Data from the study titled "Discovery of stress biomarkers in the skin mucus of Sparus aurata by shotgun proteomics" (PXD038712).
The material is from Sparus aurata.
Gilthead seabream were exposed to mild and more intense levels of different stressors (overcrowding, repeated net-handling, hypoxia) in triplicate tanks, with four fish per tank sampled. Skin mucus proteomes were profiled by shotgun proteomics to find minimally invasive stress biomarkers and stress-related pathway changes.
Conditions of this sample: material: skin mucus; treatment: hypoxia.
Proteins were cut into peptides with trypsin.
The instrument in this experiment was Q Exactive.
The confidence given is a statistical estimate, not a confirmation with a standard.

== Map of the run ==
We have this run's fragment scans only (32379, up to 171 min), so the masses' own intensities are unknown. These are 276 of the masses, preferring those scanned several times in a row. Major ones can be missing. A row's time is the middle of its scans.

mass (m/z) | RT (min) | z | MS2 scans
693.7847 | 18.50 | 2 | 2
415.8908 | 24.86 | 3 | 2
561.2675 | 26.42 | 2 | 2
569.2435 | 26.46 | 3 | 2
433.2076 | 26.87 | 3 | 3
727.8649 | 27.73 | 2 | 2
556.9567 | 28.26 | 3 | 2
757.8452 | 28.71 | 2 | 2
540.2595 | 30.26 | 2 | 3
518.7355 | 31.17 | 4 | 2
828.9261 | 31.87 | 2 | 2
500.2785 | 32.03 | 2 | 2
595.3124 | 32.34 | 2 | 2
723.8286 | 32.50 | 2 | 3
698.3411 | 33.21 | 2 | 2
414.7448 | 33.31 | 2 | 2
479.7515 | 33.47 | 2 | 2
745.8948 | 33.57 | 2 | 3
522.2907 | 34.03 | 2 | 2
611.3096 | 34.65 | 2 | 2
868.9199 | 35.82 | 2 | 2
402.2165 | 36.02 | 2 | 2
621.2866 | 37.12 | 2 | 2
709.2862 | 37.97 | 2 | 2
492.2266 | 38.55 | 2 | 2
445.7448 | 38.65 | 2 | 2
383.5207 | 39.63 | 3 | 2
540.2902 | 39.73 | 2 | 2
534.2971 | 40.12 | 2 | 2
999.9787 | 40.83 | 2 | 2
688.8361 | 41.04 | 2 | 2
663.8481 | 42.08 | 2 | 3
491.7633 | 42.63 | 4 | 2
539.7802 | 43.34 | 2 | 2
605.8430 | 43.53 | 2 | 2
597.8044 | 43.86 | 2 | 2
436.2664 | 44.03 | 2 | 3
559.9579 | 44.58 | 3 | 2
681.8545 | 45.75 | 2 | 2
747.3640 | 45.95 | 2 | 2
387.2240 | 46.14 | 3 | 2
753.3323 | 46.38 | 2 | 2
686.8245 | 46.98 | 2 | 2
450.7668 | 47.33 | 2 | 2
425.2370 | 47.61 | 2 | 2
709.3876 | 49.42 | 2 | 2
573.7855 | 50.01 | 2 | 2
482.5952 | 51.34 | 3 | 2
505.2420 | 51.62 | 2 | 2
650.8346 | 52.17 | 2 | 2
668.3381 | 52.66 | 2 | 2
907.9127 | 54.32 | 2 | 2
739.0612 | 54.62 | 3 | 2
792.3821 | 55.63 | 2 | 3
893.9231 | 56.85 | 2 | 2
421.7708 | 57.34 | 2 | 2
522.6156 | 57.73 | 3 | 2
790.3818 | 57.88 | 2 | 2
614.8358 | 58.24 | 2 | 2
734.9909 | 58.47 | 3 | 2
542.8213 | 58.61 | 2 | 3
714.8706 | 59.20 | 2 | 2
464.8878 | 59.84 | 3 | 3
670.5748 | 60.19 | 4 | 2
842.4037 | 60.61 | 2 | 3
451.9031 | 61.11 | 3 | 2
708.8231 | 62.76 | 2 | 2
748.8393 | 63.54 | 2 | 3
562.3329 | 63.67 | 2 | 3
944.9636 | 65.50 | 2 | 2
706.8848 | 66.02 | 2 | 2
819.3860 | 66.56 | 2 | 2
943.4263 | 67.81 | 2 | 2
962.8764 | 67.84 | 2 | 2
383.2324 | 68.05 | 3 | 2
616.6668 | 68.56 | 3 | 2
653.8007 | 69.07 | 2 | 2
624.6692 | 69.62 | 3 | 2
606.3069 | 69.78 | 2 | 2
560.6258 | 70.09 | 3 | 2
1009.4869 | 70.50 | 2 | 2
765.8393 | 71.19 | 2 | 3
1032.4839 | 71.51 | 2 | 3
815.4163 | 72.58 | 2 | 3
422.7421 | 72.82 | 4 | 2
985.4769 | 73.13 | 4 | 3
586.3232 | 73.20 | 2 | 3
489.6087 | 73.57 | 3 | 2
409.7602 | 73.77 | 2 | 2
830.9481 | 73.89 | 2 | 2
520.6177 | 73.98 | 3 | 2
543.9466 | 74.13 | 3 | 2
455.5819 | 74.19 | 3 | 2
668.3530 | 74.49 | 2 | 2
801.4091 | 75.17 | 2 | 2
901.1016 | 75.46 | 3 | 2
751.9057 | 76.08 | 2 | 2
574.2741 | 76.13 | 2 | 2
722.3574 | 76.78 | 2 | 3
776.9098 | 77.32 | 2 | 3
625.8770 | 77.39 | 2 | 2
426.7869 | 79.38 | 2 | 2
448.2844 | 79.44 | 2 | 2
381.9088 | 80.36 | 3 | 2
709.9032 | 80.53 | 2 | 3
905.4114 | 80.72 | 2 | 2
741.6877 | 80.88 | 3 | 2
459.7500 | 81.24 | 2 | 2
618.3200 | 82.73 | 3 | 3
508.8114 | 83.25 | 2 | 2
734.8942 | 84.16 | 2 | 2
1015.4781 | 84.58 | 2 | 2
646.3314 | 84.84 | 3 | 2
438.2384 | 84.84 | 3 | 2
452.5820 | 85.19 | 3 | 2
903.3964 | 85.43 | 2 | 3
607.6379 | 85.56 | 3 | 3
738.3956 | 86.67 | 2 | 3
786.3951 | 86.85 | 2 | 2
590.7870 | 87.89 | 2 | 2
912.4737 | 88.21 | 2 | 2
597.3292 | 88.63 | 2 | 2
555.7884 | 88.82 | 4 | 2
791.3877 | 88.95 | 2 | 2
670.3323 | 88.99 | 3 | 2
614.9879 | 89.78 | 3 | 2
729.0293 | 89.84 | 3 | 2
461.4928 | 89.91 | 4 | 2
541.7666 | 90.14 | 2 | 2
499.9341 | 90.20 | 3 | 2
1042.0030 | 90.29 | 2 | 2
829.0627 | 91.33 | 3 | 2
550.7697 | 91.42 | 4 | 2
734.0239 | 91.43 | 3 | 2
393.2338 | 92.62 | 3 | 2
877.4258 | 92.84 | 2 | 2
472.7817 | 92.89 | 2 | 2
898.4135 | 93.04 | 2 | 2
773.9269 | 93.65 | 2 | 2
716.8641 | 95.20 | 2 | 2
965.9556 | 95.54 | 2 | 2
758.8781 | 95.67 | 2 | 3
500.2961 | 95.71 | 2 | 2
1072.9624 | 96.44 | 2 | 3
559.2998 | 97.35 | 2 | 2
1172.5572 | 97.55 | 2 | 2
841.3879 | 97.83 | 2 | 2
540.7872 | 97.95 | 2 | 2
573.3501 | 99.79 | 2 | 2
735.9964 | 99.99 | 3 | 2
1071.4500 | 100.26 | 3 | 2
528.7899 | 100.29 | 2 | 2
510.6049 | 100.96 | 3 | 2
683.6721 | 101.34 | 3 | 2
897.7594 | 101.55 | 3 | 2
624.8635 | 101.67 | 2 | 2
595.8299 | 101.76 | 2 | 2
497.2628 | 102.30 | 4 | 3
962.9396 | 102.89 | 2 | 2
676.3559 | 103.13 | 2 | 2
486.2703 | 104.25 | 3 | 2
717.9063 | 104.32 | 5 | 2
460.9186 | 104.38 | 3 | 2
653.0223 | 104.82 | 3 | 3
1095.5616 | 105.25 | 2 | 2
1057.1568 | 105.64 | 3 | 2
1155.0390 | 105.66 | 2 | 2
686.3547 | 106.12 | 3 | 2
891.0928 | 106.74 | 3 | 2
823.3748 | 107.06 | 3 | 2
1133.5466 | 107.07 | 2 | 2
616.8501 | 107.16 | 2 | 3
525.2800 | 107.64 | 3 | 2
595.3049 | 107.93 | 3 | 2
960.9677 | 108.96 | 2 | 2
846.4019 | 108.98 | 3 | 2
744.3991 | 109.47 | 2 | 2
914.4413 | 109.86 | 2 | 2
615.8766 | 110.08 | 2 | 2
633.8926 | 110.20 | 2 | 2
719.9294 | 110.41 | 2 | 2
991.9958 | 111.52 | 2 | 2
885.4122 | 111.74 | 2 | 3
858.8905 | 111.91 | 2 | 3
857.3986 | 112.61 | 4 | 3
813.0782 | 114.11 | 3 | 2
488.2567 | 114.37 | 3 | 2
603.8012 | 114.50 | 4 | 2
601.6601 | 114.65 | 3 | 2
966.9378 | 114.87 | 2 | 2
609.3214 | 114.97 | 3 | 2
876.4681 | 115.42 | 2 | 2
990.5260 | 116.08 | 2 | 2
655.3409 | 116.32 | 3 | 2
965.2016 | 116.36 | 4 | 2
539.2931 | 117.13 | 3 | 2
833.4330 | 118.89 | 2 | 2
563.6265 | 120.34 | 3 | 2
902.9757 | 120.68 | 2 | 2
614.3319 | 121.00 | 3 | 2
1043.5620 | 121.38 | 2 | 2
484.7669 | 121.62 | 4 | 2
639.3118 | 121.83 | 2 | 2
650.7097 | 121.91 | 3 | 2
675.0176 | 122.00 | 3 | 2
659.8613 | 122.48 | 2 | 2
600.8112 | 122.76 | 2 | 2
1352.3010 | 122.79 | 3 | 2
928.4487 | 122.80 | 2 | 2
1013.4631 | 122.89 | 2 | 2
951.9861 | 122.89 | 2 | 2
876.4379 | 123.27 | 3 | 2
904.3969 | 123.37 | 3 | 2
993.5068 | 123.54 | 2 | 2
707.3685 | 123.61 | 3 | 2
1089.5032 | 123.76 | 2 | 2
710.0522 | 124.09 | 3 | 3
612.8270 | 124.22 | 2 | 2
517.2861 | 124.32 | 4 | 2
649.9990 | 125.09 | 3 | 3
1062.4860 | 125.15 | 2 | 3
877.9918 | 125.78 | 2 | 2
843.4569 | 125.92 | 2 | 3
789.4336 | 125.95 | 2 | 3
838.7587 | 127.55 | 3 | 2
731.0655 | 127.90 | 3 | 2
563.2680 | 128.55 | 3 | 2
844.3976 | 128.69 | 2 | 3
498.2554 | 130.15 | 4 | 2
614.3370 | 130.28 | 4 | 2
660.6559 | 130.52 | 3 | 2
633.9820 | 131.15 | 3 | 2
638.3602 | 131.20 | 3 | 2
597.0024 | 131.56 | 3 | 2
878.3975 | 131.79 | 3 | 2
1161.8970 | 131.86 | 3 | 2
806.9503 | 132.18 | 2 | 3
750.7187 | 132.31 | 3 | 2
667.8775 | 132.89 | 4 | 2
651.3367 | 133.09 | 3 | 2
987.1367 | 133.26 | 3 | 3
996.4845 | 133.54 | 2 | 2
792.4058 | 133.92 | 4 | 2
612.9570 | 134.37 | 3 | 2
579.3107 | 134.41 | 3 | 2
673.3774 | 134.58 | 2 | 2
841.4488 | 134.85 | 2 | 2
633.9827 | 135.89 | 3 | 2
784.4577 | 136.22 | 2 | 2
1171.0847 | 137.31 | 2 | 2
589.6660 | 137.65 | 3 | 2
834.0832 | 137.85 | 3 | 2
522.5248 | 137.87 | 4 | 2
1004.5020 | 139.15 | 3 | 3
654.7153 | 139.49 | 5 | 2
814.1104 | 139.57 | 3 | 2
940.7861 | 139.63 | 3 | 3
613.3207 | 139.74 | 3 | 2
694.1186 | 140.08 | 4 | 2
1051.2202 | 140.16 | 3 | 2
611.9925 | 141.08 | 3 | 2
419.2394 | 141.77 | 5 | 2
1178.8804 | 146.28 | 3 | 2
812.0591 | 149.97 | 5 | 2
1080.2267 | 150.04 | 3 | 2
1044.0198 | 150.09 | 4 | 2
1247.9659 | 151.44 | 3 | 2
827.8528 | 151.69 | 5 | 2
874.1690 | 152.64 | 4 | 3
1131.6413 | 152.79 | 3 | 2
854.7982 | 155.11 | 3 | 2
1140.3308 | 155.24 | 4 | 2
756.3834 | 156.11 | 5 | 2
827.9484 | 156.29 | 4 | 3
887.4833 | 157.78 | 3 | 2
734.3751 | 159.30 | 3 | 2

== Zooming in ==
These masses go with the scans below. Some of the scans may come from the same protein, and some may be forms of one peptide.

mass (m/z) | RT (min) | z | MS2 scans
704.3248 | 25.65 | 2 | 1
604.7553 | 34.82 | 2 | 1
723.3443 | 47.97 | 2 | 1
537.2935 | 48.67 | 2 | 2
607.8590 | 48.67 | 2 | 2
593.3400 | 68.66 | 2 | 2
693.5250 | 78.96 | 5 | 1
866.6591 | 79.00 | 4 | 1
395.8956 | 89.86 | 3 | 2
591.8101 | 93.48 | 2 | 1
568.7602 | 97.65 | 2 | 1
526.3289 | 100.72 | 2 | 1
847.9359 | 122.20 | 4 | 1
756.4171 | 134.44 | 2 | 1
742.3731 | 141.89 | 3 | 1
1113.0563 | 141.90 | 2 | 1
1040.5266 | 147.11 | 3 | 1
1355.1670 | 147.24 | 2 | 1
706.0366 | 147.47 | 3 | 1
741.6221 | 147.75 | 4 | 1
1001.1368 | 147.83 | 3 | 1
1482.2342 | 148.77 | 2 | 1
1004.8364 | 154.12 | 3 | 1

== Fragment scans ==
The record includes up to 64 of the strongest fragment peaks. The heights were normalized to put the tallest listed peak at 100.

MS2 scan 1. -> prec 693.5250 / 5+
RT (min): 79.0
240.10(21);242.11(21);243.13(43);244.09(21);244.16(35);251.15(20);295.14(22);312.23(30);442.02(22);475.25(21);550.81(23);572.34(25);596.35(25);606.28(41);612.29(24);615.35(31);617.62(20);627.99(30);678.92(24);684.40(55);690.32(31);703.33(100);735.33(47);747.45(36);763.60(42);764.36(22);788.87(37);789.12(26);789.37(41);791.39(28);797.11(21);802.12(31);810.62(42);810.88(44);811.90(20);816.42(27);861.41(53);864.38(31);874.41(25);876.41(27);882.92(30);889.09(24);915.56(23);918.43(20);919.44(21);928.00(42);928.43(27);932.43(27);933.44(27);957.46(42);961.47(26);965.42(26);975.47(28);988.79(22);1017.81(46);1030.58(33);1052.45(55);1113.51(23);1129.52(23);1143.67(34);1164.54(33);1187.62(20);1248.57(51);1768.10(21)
ID: GPASTSNNASHIAYLESHSYKPVSTEEMEQAK (strong, 90%)
Matched peaks:
b4-H2O	295.14
y4	475.25
y5	606.28
y16³⁺	617.62
y6	735.33
y7	864.38
y8	965.42
y9	1052.45
y11	1248.57

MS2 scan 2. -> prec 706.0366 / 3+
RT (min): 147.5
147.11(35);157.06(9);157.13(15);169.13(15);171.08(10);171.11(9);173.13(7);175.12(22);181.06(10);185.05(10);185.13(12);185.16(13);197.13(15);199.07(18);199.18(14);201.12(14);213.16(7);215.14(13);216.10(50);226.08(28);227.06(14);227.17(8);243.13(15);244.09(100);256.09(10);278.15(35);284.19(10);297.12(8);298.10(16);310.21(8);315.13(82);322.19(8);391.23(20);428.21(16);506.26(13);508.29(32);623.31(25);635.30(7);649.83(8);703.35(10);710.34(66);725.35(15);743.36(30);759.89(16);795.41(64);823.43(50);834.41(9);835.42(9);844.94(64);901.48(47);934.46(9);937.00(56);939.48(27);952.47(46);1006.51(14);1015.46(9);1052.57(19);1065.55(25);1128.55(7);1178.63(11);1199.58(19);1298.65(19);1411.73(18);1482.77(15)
ID: NEALVALLRDGESLEDLMK (very strong, 99%)
Matched peaks:
y1	147.11
int(AL-CO)	157.13
int(VA)	171.11
int(SL-CO)	173.13
int(AL)	185.13
int(LV-CO)	185.16
int(LL-CO)	199.18
int(SL)	201.12
int(LV)	213.16
int(LE-CO)	215.14
a2	216.10
b2-H2O	226.08
b2-NH3	227.06
int(LL)	227.17
int(LE)	243.13
b2	244.09
y2	278.15
int(ALV)	284.19
b3-H2O	297.12
b3-NH3	298.10
b3	315.13
y3	391.23
b4	428.21
y4	506.26
y5	635.30
y12²⁺	703.35
y13²⁺	759.89
y14²⁺	795.41
y7	835.42
y15²⁺	844.94
y16²⁺	901.48
y17²⁺	937.00

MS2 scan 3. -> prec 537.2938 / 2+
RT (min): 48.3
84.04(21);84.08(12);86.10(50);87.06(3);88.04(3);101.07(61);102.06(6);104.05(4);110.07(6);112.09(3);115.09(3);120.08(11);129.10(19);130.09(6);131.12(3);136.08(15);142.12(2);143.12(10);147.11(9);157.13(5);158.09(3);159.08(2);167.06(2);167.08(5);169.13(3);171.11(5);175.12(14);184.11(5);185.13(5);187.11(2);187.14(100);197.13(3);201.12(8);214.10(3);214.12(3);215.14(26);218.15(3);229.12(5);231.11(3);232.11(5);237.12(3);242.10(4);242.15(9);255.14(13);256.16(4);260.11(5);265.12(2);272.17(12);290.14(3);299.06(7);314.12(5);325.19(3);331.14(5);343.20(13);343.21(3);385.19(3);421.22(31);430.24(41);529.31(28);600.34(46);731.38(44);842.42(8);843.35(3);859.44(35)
ID: TLQMAVSAPR (very strong, 99%)
Matched peaks:
imm(Q-NH3)	84.04
imm(L/I)	86.10
imm(Q)	101.07
imm(M)	104.05
imm(R-NH3)	112.09
int(AV-CO)	143.12
y1-NH3	158.09
int(SA)	159.08
int(AV)	171.11
y1	175.12
int(VS)	187.11
a2	187.14
b2-H2O	197.13
b2	215.14
int(QM-CO)	232.11
int(LQ)	242.15
y2-NH3	255.14
int(QM)	260.11
y2	272.17
b3-H2O	325.19
int(QMA)	331.14
b3	343.20
y3	343.21
y8-H2O²⁺	421.22
y4	430.24
y5	529.31
y6	600.34
y8-NH3	842.42
y8	859.44

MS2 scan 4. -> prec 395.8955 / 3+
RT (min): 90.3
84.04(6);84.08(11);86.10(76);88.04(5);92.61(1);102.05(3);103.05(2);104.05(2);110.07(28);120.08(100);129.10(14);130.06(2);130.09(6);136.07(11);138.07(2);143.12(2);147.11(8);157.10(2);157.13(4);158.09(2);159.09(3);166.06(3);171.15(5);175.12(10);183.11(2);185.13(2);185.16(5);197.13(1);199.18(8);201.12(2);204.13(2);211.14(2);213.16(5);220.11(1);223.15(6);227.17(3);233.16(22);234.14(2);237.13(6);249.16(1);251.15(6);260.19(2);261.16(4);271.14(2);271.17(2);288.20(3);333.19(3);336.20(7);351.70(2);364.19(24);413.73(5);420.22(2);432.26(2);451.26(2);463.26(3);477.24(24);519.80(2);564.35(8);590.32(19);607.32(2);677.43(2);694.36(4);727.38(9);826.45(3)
ID: FLVVHLGGTSR (very strong, 99%)
Matched peaks:
imm(L/I)	86.10
imm(H)	110.07
imm(F)	120.08
y1-NH3	158.09
y1	175.12
int(LV-CO)	185.16
int(LV)	213.16
int(HL-CO)	223.15
a2	233.16
int(VH)	237.13
int(HL)	251.15
b2	261.16
int(VVH)	336.20
y7²⁺	364.19
y8²⁺	413.73
y4	420.22
y9²⁺	463.26
y5	477.24
y10²⁺	519.80
y6	590.32
y7	727.38
y8	826.45

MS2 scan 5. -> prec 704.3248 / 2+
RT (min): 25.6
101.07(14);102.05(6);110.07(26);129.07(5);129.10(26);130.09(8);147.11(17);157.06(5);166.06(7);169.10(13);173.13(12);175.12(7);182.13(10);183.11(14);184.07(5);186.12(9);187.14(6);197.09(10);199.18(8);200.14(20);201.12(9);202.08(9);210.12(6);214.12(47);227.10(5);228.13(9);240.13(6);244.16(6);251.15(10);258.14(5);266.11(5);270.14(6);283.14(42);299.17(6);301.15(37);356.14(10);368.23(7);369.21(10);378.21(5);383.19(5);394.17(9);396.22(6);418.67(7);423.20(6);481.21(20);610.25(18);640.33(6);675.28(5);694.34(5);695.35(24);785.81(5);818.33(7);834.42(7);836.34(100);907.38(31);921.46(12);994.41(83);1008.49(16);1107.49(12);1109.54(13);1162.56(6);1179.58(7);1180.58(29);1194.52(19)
ID: VNSISAPEESC[Carbamidomethyl]SK (very strong, 99%)
Matched peaks:
imm(E)	102.05
y1-H2O	129.10
y1-NH3	130.09
y1	147.11
int(AP)	169.10
int(SI-CO)	173.13
int(SI-H2O)	183.11
int(NS-H2O)	184.07
a2	186.12
b2-NH3	197.09
int(SI)	201.12
int(NS)	202.08
b2	214.12
int(PE)	227.10
b3-H2O	283.14
b3	301.15
int(PEE)	356.14
int(ISAP)	369.21
y3	394.17
b4-H2O	396.22
y7²⁺	418.67
y4	481.21
y5	610.25
y7-H2O	818.33
y7	836.34
y8	907.38
y9	994.41
y10	1107.49
y11	1194.52

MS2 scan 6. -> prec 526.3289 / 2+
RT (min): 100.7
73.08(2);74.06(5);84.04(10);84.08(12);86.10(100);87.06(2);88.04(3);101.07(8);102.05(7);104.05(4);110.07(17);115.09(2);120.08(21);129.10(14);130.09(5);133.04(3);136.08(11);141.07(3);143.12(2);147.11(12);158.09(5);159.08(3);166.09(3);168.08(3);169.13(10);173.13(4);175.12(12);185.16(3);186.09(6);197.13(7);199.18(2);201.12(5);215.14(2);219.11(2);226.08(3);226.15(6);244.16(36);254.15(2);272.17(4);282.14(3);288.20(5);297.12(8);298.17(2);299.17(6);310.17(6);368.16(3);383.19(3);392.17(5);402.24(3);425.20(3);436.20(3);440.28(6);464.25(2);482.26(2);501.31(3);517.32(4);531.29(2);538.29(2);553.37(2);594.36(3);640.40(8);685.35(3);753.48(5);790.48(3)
ID: QGLLSLPVPK (very strong, 99%)
Matched peaks:
imm(Q-NH3)	84.04
imm(K-NH3)	84.08
imm(L/I)	86.10
a1	101.07
y1-H2O	129.10
y1-NH3	130.09
y1	147.11
a2	158.09
b2-H2O	168.08
int(PV-CO)	169.13
int(LS-CO)	173.13
b2	186.09
int(PV)	197.13
int(LS)	201.12
y2-H2O	226.15
y2	244.16
b3-NH3	282.14
int(SLP)	298.17
b3	299.17
y4	440.28
b5-NH3	482.26
precursor-H2O²⁺	517.32
y5	553.37
b6-H2O	594.36
y6	640.40
y7	753.48
b8-H2O	790.48

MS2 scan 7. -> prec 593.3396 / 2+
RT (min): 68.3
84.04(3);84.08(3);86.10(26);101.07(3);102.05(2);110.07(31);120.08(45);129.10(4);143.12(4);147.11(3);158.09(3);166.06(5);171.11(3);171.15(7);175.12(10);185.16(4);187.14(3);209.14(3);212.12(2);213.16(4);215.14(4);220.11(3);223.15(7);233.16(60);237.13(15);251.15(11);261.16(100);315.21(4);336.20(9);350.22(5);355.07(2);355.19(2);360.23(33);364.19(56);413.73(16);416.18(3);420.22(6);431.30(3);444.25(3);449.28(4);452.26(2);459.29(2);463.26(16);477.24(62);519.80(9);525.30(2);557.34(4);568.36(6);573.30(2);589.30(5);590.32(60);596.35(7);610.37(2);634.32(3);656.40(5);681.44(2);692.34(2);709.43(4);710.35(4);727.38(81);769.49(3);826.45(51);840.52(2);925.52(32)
Same neutral mass as scan 4, at another charge, but 22 min earlier. Shared peaks include that scan's y5, y6, y7, y7²⁺, y8, y8²⁺, y9²⁺ and y10²⁺.
ID: FLVVHLGGTSR (very strong, 99%)
Matched peaks:
imm(L/I)	86.10
imm(H)	110.07
imm(F)	120.08
int(LG-CO)	143.12
y1-NH3	158.09
int(LG)	171.11
y1	175.12
int(LV-CO)	185.16
int(VH-CO)	209.14
int(LV)	213.16
int(HL-CO)	223.15
a2	233.16
int(VH)	237.13
int(HL)	251.15
b2	261.16
int(VVH)	336.20
int(VHL)	350.22
y7-H2O²⁺	355.19
b3	360.23
y7²⁺	364.19
y8²⁺	413.73
y4	420.22
a4	431.30
int(LVVH)	449.28
b4	459.29
y9²⁺	463.26
y5	477.24
y10²⁺	519.80
a5	568.36
y6-NH3	573.30
y6	590.32
b5	596.35
a6	681.44
b6	709.43
y7-NH3	710.35
y7	727.38
y8	826.45
y9	925.52

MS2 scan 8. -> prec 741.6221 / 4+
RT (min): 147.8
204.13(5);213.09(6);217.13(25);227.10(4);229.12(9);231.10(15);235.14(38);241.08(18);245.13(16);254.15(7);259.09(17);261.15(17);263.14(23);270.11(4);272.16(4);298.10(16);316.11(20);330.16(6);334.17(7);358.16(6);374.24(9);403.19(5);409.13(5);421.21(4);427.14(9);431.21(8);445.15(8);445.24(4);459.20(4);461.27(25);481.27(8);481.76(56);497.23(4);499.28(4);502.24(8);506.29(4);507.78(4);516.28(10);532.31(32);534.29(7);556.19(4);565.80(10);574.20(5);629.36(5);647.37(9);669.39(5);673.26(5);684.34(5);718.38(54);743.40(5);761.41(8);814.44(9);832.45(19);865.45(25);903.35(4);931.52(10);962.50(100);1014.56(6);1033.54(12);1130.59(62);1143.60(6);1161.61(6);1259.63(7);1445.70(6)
ID: YVASLLGGAVTEVEEGEEPAPFWASLGGK (very strong, 99%)
Matched peaks:
y2	204.13
int(TE-H2O)	213.09
int(EP)	227.10
int(EV)	229.12
int(TE)	231.10
a2	235.14
int(EE-H2O)	241.08
b2-H2O	245.13
int(ASL-H2O)	254.15
int(EE)	259.09
y3	261.15
b2	263.14
int(ASL)	272.16
int(EEG-H2O)	298.10
int(EEG)	316.11
int(VTE)	330.16
b3	334.17
int(EVE)	358.16
y4	374.24
b4-H2O	403.19
b4	421.21
int(PFW)	431.21
int(EEGE)	445.15
int(TEVE)	459.20
y5	461.27
y9²⁺	481.76
int(APFW)	502.24
a5	506.29
b5-H2O	516.28
y6	532.31
b5	534.29
y11²⁺	565.80
b6-H2O	629.36
b6	647.37
y7	718.38
b8-H2O	743.40
b8	761.41
b9-H2O	814.44
b9	832.45
y8	865.45
b10	931.52
y9	962.50
b11-H2O	1014.56
y10	1033.54
y11	1130.59
b12-H2O	1143.60
b12	1161.61
y12	1259.63
y14	1445.70

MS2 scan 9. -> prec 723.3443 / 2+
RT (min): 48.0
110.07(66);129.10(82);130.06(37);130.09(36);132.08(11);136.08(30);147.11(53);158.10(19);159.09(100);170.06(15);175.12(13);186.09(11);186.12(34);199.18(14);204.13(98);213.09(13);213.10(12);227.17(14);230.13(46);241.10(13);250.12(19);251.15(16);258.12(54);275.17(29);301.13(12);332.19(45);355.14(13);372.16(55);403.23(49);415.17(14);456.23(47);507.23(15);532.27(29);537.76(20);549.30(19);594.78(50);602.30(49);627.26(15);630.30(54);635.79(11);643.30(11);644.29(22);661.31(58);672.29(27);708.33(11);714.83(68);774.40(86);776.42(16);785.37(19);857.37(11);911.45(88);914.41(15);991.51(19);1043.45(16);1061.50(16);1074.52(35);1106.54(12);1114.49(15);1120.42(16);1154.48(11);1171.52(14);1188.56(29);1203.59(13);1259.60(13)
ID: WANYHLEEAGAGK (very strong, 99%)
Matched peaks:
imm(H)	110.07
y1-H2O	129.10
y1-NH3	130.09
imm(Y)	136.08
y1	147.11
imm(W)	159.09
int(AN)	186.09
y2-H2O	186.12
y2	204.13
a2	230.13
int(HL)	251.15
b2	258.12
y3	275.17
int(YH)	301.13
y4	332.19
b3-NH3	355.14
b3	372.16
y5	403.23
int(NYH)	415.17
y9²⁺	456.23
y6	532.27
y10²⁺	537.76
y11²⁺	594.78
y12²⁺	630.30
y7-H2O	643.30
y7-NH3	644.29
y7	661.31
b5	672.29
precursor-NH3²⁺	714.83
y8	774.40
b6	785.37
y9	911.45
b7	914.41
b8	1043.45
y10	1074.52
b9	1114.49
b10-NH3	1154.48
b10	1171.52
y11	1188.56
y12	1259.60

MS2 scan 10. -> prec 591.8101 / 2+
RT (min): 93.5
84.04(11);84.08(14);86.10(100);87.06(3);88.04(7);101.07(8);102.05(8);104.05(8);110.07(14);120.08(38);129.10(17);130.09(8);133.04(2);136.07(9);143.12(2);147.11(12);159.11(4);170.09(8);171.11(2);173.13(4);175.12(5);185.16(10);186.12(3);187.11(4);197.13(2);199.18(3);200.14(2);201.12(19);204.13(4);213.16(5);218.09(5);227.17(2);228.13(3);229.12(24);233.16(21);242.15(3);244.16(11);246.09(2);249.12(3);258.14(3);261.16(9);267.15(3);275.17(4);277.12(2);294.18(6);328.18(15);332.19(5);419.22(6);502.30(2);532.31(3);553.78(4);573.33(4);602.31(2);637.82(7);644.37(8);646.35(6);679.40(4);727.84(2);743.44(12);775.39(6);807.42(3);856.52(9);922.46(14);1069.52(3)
ID: IFFENLSGAGK (very strong, 99%)
Matched peaks:
imm(E-H2O)	84.04
imm(K-NH3)	84.08
imm(L/I)	86.10
imm(N)	87.06
imm(E)	102.05
imm(F)	120.08
y1-H2O	129.10
y1-NH3	130.09
y1	147.11
int(LS-CO)	173.13
y2-H2O	186.12
y2-NH3	187.11
int(NL-CO)	200.14
int(LS)	201.12
y2	204.13
int(NL)	228.13
a2	233.16
int(FE-CO)	249.12
y3-NH3	258.14
b2	261.16
y3	275.17
int(FE)	277.12
y4	332.19
y5	419.22
y6	532.31
y7	646.35
y8	775.39
y9	922.46
y10	1069.52

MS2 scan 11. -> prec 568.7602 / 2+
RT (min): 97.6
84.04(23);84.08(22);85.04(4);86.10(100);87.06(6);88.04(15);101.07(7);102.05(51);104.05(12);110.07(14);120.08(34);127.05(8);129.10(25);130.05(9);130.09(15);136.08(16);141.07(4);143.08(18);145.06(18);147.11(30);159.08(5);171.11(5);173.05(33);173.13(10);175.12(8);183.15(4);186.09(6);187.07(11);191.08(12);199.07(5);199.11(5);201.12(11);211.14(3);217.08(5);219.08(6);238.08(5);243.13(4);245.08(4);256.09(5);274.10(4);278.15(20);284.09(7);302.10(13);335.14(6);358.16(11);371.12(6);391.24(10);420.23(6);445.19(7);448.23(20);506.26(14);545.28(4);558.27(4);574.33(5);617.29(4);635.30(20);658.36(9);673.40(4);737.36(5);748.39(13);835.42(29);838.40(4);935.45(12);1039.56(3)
Relative to scan 2, the neutral mass is about 979.58 Da lighter. Shared peaks include scan 2's y1, y2, y3, y4, y5 and y7.
ID: DGESLEDLMK (very strong, 99%)
Matched peaks:
imm(E-H2O)	84.04
imm(K-NH3)	84.08
imm(L/I)	86.10
a1	88.04
imm(E)	102.05
imm(M)	104.05
y1-H2O	129.10
y1-NH3	130.09
a2	145.06
y1	147.11
int(GE-CO)	159.08
b2	173.05
int(SL-CO)	173.13
int(GE)	187.07
int(ES-H2O)	199.07
int(SL)	201.12
int(ES)	217.08
int(LE)	243.13
int(ED)	245.08
a3	274.10
y2	278.15
b3-H2O	284.09
b3	302.10
int(LED)	358.16
b4-H2O	371.12
y3	391.24
int(SLED)	445.19
y4	506.26
y5-H2O	617.29
y5	635.30
y6	748.39
y7	835.42

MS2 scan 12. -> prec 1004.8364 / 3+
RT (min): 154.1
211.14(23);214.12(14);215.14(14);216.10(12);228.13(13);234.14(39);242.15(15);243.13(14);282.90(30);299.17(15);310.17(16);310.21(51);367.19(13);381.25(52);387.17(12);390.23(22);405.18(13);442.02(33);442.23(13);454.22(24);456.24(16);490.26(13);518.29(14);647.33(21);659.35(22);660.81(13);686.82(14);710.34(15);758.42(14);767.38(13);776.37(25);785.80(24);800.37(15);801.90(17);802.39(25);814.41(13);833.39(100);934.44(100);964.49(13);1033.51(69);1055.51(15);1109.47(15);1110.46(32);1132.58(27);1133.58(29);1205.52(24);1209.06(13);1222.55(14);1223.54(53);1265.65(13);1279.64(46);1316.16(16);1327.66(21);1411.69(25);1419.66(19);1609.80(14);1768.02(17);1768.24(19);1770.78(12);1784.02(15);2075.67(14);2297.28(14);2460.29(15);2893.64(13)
ID: MSVSMTMNGAVIPVLAMFVVTGEEQGVSK (strong, 90%)
Matched peaks:
int(GAV)	228.13
y2	234.14
int(VIP)	310.21
int(AVIP)	381.25
b4-H2O	387.17
y4	390.23
b4	405.18
y5	518.29
y6	647.33
int(PVLAMF)	659.35
y7	776.37
y8	833.39
y9	934.44
y10	1033.51
b11	1109.47
y11	1132.58
y11 M+1	1133.58
b12-NH3	1205.52
b12	1222.55
y12	1279.64

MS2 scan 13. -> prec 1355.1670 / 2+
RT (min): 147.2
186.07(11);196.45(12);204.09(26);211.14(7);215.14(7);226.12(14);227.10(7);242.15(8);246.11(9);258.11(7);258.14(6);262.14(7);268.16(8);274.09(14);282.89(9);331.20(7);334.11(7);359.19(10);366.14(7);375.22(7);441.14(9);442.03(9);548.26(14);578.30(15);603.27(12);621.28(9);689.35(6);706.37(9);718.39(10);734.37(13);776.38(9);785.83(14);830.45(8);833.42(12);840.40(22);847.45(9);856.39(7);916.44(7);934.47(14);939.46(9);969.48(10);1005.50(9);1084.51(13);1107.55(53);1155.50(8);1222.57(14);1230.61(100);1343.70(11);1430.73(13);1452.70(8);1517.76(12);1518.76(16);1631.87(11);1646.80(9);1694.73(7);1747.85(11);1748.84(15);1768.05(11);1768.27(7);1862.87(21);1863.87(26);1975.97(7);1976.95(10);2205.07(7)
ID: STGIFDLLDTESSLPQATDETLLDK (very strong, 99%)
Matched peaks:
b3	246.11
y2	262.14
a4	331.20
b4	359.19
y3	375.22
b6-H2O	603.27
b6	621.28
a7	706.37
y6	718.39
b7	734.37
y7	833.42
b8	847.45
y8	934.47
y9	1005.50
y11	1230.61
y12	1343.70
y13	1430.73
y14	1517.76
y14 M+1	1518.76
y15	1646.80
y16	1747.85
y16 M+1	1748.84
y17	1862.87
y17 M+1	1863.87
y18	1975.97

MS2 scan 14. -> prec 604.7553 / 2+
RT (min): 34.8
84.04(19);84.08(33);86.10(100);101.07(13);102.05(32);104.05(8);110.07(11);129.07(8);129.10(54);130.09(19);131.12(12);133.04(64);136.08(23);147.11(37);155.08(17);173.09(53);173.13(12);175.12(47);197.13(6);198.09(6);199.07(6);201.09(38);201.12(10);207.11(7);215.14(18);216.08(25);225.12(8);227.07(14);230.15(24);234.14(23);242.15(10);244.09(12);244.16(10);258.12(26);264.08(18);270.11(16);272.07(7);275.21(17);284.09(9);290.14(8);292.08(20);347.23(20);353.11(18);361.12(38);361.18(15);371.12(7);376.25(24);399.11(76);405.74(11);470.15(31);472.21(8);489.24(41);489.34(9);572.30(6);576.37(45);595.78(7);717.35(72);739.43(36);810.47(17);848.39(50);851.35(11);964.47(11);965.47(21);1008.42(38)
ID: AEC[Carbamidomethyl]MLDQADR (very strong, 99%)
Matched peaks:
imm(E-H2O)	84.04
imm(L/I)	86.10
imm(Q)	101.07
imm(E)	102.05
imm(M)	104.05
imm(C(cam))	133.04
a2	173.09
y1	175.12
b2	201.09
y2	290.14
b3	361.12
y3	361.18
y4-NH3	472.21
y4	489.24
y6	717.35
y7	848.39
y8	1008.42

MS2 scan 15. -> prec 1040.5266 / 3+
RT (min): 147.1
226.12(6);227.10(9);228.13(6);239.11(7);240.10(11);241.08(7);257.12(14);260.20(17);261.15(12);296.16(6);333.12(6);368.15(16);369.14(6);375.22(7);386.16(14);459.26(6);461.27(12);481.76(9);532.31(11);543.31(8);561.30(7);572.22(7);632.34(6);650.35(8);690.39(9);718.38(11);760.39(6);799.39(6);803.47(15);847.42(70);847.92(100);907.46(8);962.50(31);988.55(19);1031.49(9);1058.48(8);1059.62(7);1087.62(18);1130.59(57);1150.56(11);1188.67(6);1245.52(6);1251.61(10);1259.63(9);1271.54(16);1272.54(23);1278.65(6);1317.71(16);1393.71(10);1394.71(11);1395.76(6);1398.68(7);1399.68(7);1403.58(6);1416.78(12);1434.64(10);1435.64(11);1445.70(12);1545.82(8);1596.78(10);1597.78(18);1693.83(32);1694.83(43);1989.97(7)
Against scan 8, the neutral mass is about 156.10 Da heavier. The peaks in common include scan 8's y5, y6, y7, y9, y9²⁺, y11, y12 and y14. Moved by the same mass: scan 8's b5 to 690.39 (b6 here), b6 to 803.47 (b7 here), b9 to 988.55 (b10 here), b10 to 1087.62 (b11 here), b12 to 1317.71 (b13 here).
ID: RYVASLLGGAVTEVEEGEEPAPFWASLGGK (very strong, 99%)
Matched peaks:
int(LGG)	228.13
y3	261.15
b9²⁺	459.26
y5	461.27
y9²⁺	481.76
y6	532.31
b13-H2O²⁺	650.35
b6	690.39
y7	718.38
b7	803.47
y9	962.50
b10	988.55
a11	1059.62
b11	1087.62
y11	1130.59
b12	1188.67
y12	1259.63
b13	1317.71
b14	1416.78
y14	1445.70
b15	1545.82
b19	1989.97

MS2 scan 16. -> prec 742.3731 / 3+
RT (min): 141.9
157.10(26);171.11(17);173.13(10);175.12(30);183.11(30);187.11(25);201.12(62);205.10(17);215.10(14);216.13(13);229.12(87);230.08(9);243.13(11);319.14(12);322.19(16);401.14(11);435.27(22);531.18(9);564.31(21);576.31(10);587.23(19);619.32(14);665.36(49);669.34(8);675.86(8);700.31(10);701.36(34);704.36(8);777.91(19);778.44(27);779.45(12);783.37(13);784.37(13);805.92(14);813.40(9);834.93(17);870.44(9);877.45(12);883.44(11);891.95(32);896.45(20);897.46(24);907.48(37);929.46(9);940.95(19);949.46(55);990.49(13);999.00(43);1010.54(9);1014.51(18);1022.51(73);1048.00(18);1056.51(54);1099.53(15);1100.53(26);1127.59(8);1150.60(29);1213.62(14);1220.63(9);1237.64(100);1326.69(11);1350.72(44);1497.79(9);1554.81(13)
ID: IDVDNNGFISKDELTELFR (very strong, 99%)
Matched peaks:
y1	175.12
int(DV-CO)	187.11
a2	201.12
int(DV)	215.10
int(SK)	216.13
b2	229.12
int(DN)	230.08
int(EL)	243.13
int(NGF)	319.14
y2	322.19
int(DNNG)	401.14
y3	435.27
y4	564.31
y10²⁺	619.32
y5	665.36
y11²⁺	675.86
y13²⁺	777.91
y6	778.44
y14²⁺	834.93
y15-NH3²⁺	883.44
y15²⁺	891.95
y7	907.48
y16-NH3²⁺	940.95
y16²⁺	949.46
y17-NH3²⁺	990.49
y17²⁺	999.00
y8	1022.51
y18-NH3²⁺	1048.00
y18²⁺	1056.51
y9	1150.60
y10	1237.64
y11	1350.72
y12	1497.79
y13	1554.81

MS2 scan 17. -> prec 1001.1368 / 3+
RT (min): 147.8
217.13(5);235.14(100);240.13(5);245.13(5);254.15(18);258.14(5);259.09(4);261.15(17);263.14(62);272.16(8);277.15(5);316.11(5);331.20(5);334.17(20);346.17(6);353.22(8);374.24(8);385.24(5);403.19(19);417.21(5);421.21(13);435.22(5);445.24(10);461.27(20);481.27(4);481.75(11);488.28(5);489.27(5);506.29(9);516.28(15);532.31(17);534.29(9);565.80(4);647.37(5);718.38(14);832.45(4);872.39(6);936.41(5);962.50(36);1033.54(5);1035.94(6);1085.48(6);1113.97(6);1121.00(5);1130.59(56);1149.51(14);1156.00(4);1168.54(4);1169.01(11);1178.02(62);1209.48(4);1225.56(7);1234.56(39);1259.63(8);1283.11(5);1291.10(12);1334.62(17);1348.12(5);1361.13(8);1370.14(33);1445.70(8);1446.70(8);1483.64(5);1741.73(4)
Relative to scan 8, the neutral mass is about 37.93 Da heavier. Shared peaks include that scan's y7, y9, y9²⁺, y10, y11, y11²⁺, y12 and y14.
ID: YVASLLGGAVTEVEEGEEPAPFWASLGGK and a calcium ion in place of two protons (+37.947 Da), position not fixed by the fragments (strong, 90%)
Matched peaks:
a2	235.14
b2-H2O	245.13
int(ASL-H2O)	254.15
y6-NH3²⁺	258.14
int(EE)	259.09
y3	261.15
b2	263.14
int(ASL)	272.16
int(EGE)	316.11
b3	334.17
y4	374.24
int(ASLL)	385.24
b4-H2O	403.19
b4	421.21
y5	461.27
y9²⁺	481.75
a5	506.29
b5-H2O	516.28
y6	532.31
b5	534.29
y11²⁺	565.80
b6	647.37
y7	718.38
b9	832.45
y9	962.50
y10	1033.54
y19²⁺	1035.94
y20²⁺	1085.48
y21²⁺	1121.00
y11	1130.59
y22²⁺	1149.51
y23-H2O²⁺	1169.01
y23²⁺	1178.02
y24-H2O²⁺	1225.56
y24²⁺	1234.56
y12	1259.63
y25²⁺	1291.10
y26²⁺	1334.62
y27-H2O²⁺	1361.13
y27²⁺	1370.14
y14	1445.70
y14 M+1	1446.70
y16	1741.73

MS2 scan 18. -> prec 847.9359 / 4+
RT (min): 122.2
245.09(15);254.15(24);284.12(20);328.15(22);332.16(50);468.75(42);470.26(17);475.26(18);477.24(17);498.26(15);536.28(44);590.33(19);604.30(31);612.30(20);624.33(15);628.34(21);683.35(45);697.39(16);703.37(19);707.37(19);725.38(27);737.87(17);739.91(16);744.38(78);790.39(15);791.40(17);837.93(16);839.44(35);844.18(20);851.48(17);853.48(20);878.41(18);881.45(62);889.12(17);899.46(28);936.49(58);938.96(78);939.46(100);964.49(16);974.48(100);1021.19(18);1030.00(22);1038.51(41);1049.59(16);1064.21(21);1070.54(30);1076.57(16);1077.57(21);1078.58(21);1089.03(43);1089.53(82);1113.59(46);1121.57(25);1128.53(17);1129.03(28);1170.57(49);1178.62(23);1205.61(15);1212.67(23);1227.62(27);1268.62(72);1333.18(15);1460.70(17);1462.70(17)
ID: TPEGINIKPVYTQADSAGRPDELPGVFPYTR (very strong, 99%)
Matched peaks:
int(PGV)	254.15
int(PEG)	284.12
b3	328.15
y8²⁺	468.75
a5	470.26
b5	498.26
y4	536.28
b6	612.30
int(PEGINI)	624.33
y5	683.35
a7	697.39
b7-H2O	707.37
b7	725.38
y15²⁺	837.93
y7	839.44
b8	853.48
y16²⁺	881.45
y8	936.49
y17²⁺	938.96
y17²⁺ M+1	939.46
y26³⁺	964.49
y18²⁺	974.48
y28³⁺	1021.19
y19-NH3²⁺	1030.00
y19²⁺	1038.51
b10	1049.59
y29³⁺	1064.21
y20²⁺	1089.03
y20²⁺ M+1	1089.53
b22²⁺	1170.57
y10	1178.62
b11	1212.67
y23²⁺	1268.62

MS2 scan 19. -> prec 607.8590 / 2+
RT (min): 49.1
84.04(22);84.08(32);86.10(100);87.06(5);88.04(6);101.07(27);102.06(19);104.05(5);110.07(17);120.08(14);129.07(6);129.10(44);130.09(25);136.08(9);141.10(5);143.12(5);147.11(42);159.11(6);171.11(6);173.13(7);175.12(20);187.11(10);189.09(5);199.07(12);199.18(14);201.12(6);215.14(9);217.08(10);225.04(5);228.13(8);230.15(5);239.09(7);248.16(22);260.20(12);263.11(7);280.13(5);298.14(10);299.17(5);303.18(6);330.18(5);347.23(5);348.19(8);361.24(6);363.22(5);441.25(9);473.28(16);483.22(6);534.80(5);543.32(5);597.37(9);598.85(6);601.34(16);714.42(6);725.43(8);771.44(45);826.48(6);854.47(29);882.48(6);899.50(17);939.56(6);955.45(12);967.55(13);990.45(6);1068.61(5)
ID: VREIVQELTK (very strong, 99%)
Matched peaks:
imm(E-H2O)	84.04
imm(K-NH3)	84.08
imm(L/I)	86.10
imm(Q)	101.07
imm(E)	102.06
y1-H2O	129.10
y1-NH3	130.09
y1	147.11
y2-H2O	230.15
y2	248.16
y3	361.24
b6²⁺	363.22
b9²⁺	534.80
b5	597.37
precursor-H2O²⁺	598.85
b6	725.43
a7	826.48
b7	854.47
a8	939.56
b8	967.55

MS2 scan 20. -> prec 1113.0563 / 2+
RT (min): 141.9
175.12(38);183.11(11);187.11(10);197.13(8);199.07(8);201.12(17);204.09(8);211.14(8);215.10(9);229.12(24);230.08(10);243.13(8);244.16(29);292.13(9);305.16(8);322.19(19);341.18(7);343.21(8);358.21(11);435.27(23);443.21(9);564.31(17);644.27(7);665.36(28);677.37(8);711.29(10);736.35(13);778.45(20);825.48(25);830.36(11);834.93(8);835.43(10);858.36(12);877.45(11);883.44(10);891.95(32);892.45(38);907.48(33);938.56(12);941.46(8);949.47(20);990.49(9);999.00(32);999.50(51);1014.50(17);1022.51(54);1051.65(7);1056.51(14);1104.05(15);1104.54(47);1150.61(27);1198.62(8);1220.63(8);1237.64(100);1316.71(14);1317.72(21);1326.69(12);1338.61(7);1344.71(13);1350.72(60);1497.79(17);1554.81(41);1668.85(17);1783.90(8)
The same neutral mass as scan 16, in a different charge state and at about the same time. Shared peaks include that scan's y11, y12, y13, y14²⁺, y15²⁺, y16²⁺, y17²⁺ and y18²⁺.
ID: IDVDNNGFISKDELTELFR (very strong, 99%)
Matched peaks:
y1	175.12
int(DV-CO)	187.11
a2	201.12
int(DV)	215.10
b2	229.12
int(DN)	230.08
int(EL)	243.13
y2-NH3	305.16
y2	322.19
y3	435.27
b4	443.21
y4	564.31
y5	665.36
b7-NH3	711.29
y6	778.45
y14²⁺	834.93
y14²⁺ M+1	835.43
b8-NH3	858.36
y15-NH3²⁺	883.44
y15²⁺	891.95
y15²⁺ M+1	892.45
y7	907.48
y16²⁺	949.47
y17-NH3²⁺	990.49
y17²⁺	999.00
y17²⁺ M+1	999.50
y8	1022.51
y18²⁺	1056.51
precursor-H2O²⁺	1104.05
precursor-NH3²⁺	1104.54
y9	1150.61
y10	1237.64
y11	1350.72
y12	1497.79
y13	1554.81
y14	1668.85

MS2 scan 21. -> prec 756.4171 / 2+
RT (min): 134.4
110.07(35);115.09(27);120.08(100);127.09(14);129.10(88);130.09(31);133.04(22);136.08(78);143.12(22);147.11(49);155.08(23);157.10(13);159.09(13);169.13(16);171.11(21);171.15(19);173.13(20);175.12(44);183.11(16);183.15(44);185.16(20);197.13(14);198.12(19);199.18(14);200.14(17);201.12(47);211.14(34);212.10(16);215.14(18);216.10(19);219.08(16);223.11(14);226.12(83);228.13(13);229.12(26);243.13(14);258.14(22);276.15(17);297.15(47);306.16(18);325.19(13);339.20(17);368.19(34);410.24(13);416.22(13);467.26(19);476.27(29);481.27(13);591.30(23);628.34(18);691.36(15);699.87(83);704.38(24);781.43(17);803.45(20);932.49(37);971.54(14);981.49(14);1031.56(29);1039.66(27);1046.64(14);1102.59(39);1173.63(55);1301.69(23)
ID: IPQAAVEVIDSIEK (very strong, 99%)
Matched peaks:
y1-H2O	129.10
y1-NH3	130.09
y1	147.11
a2	183.15
b2	211.14
y2-H2O	258.14
y2	276.15
int(PQA)	297.15
b3	339.20
int(PQAA)	368.19
b4	410.24
int(PQAAV)	467.26
y4	476.27
b5	481.27
y5	591.30
y13-NH3²⁺	691.36
y13²⁺	699.87
y6	704.38
y7	803.45
y8	932.49
y9	1031.56
y10	1102.59
y11	1173.63
y12	1301.69

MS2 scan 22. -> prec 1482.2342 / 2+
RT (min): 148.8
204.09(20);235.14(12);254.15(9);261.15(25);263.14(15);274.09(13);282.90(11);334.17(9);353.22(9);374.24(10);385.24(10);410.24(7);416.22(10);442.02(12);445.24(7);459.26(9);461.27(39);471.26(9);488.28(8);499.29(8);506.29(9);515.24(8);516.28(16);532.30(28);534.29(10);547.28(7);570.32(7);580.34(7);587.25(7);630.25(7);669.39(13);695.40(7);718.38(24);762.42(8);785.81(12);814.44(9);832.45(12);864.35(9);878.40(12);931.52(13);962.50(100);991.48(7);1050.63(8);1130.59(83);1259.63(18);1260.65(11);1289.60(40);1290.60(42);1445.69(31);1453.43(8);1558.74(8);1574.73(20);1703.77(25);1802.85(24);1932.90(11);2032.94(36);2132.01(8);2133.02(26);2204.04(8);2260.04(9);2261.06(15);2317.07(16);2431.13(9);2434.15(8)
The same neutral mass as scan 8, at another charge. The peaks in common include scan 8's y4, y5, y6, y7, y9, y11, y12 and y14.
ID: YVASLLGGAVTEVEEGEEPAPFWASLGGK (very strong, 99%)
Matched peaks:
a2	235.14
y3	261.15
b2	263.14
b3	334.17
y4	374.24
int(ASLL)	385.24
y5	461.27
a5	506.29
b5-H2O	516.28
y6	532.30
b5	534.29
y7	718.38
b9-H2O	814.44
b9	832.45
b10	931.52
y9	962.50
y11	1130.59
y12	1259.63
y14	1445.69
y15	1574.73
y16	1703.77
y17	1802.85
y19	2032.94
y20	2132.01
y22	2260.04
y22 M+1	2261.06
y23	2317.07

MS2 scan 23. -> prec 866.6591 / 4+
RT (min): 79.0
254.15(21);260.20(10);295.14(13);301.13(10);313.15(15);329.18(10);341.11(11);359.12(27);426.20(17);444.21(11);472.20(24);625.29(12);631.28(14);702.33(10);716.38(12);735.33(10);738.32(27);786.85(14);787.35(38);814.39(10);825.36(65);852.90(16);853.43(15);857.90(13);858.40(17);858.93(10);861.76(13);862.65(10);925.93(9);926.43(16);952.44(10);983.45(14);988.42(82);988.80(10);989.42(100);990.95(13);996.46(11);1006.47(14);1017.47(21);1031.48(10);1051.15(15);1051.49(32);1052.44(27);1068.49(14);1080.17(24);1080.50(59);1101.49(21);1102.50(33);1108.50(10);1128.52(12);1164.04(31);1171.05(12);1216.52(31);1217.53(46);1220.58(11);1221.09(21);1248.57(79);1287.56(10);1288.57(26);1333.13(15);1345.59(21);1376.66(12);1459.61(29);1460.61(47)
The same neutral mass as scan 1, in a different charge state and at about the same time. The peaks in common include scan 1's y6, y9 and y11.
ID: GPASTSNNASHIAYLESHSYKPVSTEEMEQAK (strong, 90%)
Matched peaks:
b4-H2O	295.14
b4	313.15
y3-NH3	329.18
int(PASTS)	444.21
y6	735.33
y16²⁺	925.93
y16²⁺ M+1	926.43
y27³⁺	1017.47
y28³⁺	1051.15
y28³⁺ M+1	1051.49
y9	1052.44
y29³⁺	1080.17
y29³⁺ M+1	1080.50
y19²⁺	1128.52
y20²⁺	1164.04
y21²⁺	1220.58
y21²⁺ M+1	1221.09
y11	1248.57
y12	1376.66

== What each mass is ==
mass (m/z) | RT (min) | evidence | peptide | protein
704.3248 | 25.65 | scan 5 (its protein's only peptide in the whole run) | VNSISAPEESC[Carbamidomethyl]SK | smc5 (rests on one peptide)
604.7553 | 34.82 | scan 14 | AEC[Carbamidomethyl]MLDQADR | LCP1
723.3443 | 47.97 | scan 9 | WANYHLEEAGAGK | LCP1
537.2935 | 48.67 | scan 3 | TLQMAVSAPR | scinla
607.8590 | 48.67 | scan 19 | VREIVQELTK | LCP1
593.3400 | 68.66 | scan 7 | FLVVHLGGTSR | scinla
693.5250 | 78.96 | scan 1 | GPASTSNNASHIAYLESHSYKPVSTEEMEQAK | CDC5L
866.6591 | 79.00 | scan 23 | GPASTSNNASHIAYLESHSYKPVSTEEMEQAK | CDC5L
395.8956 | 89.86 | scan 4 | FLVVHLGGTSR | scinla
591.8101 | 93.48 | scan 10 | IFFENLSGAGK | PFKP
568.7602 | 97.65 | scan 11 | DGESLEDLMK | LCP1
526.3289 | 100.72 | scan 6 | QGLLSLPVPK | CDC5L
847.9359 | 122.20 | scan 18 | TPEGINIKPVYTQADSAGRPDELPGVFPYTR | MMUT
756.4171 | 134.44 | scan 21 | IPQAAVEVIDSIEK | MMUT
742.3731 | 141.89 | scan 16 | IDVDNNGFISKDELTELFR | LCP1
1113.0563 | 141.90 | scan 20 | IDVDNNGFISKDELTELFR | LCP1
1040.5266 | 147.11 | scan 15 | RYVASLLGGAVTEVEEGEEPAPFWASLGGK | scinla
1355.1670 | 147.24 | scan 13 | STGIFDLLDTESSLPQATDETLLDK | myo9b
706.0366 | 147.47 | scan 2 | NEALVALLRDGESLEDLMK | LCP1
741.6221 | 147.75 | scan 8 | YVASLLGGAVTEVEEGEEPAPFWASLGGK | scinla
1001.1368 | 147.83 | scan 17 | YVASLLGGAVTEVEEGEEPAPFWASLGGK + a calcium ion in place of two protons (+37.947 Da) (site open) | scinla
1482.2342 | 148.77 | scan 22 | YVASLLGGAVTEVEEGEEPAPFWASLGGK | scinla
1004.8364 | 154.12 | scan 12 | MSVSMTMNGAVIPVLAMFVVTGEEQGVSK | MMUT

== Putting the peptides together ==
- Scans 1, 6 and 23: 2 peptides of Cell division cycle 5-like protein (CDC5L, A0A671VPG4). These scans cover residues 482-491 and 609-640 of its 812 residues.
- Scans 2, 9, 11, 14, 16, 19 and 20: 6 peptides of Lymphocyte cytosolic protein 1 (L-plastin) (LCP1, A0A671TQQ4). These scans cover residues 22-40, 51-60, 239-257, 267-279 and 328-337 of its 508 residues.
- Scans 3, 4, 7, 8, 15, 17 and 22: 4 peptides of Scinderin like a (scinla, A0A671V0U3). These scans cover residues 471-481, 547-576 and 584-593 of its 716 residues.
- Scans 12, 18 and 21: 3 peptides of Methylmalonyl-CoA mutase, mitochondrial (MMUT, A0A671UGK9). These scans cover residues 67-97, 186-214 and 732-745 of its 754 residues.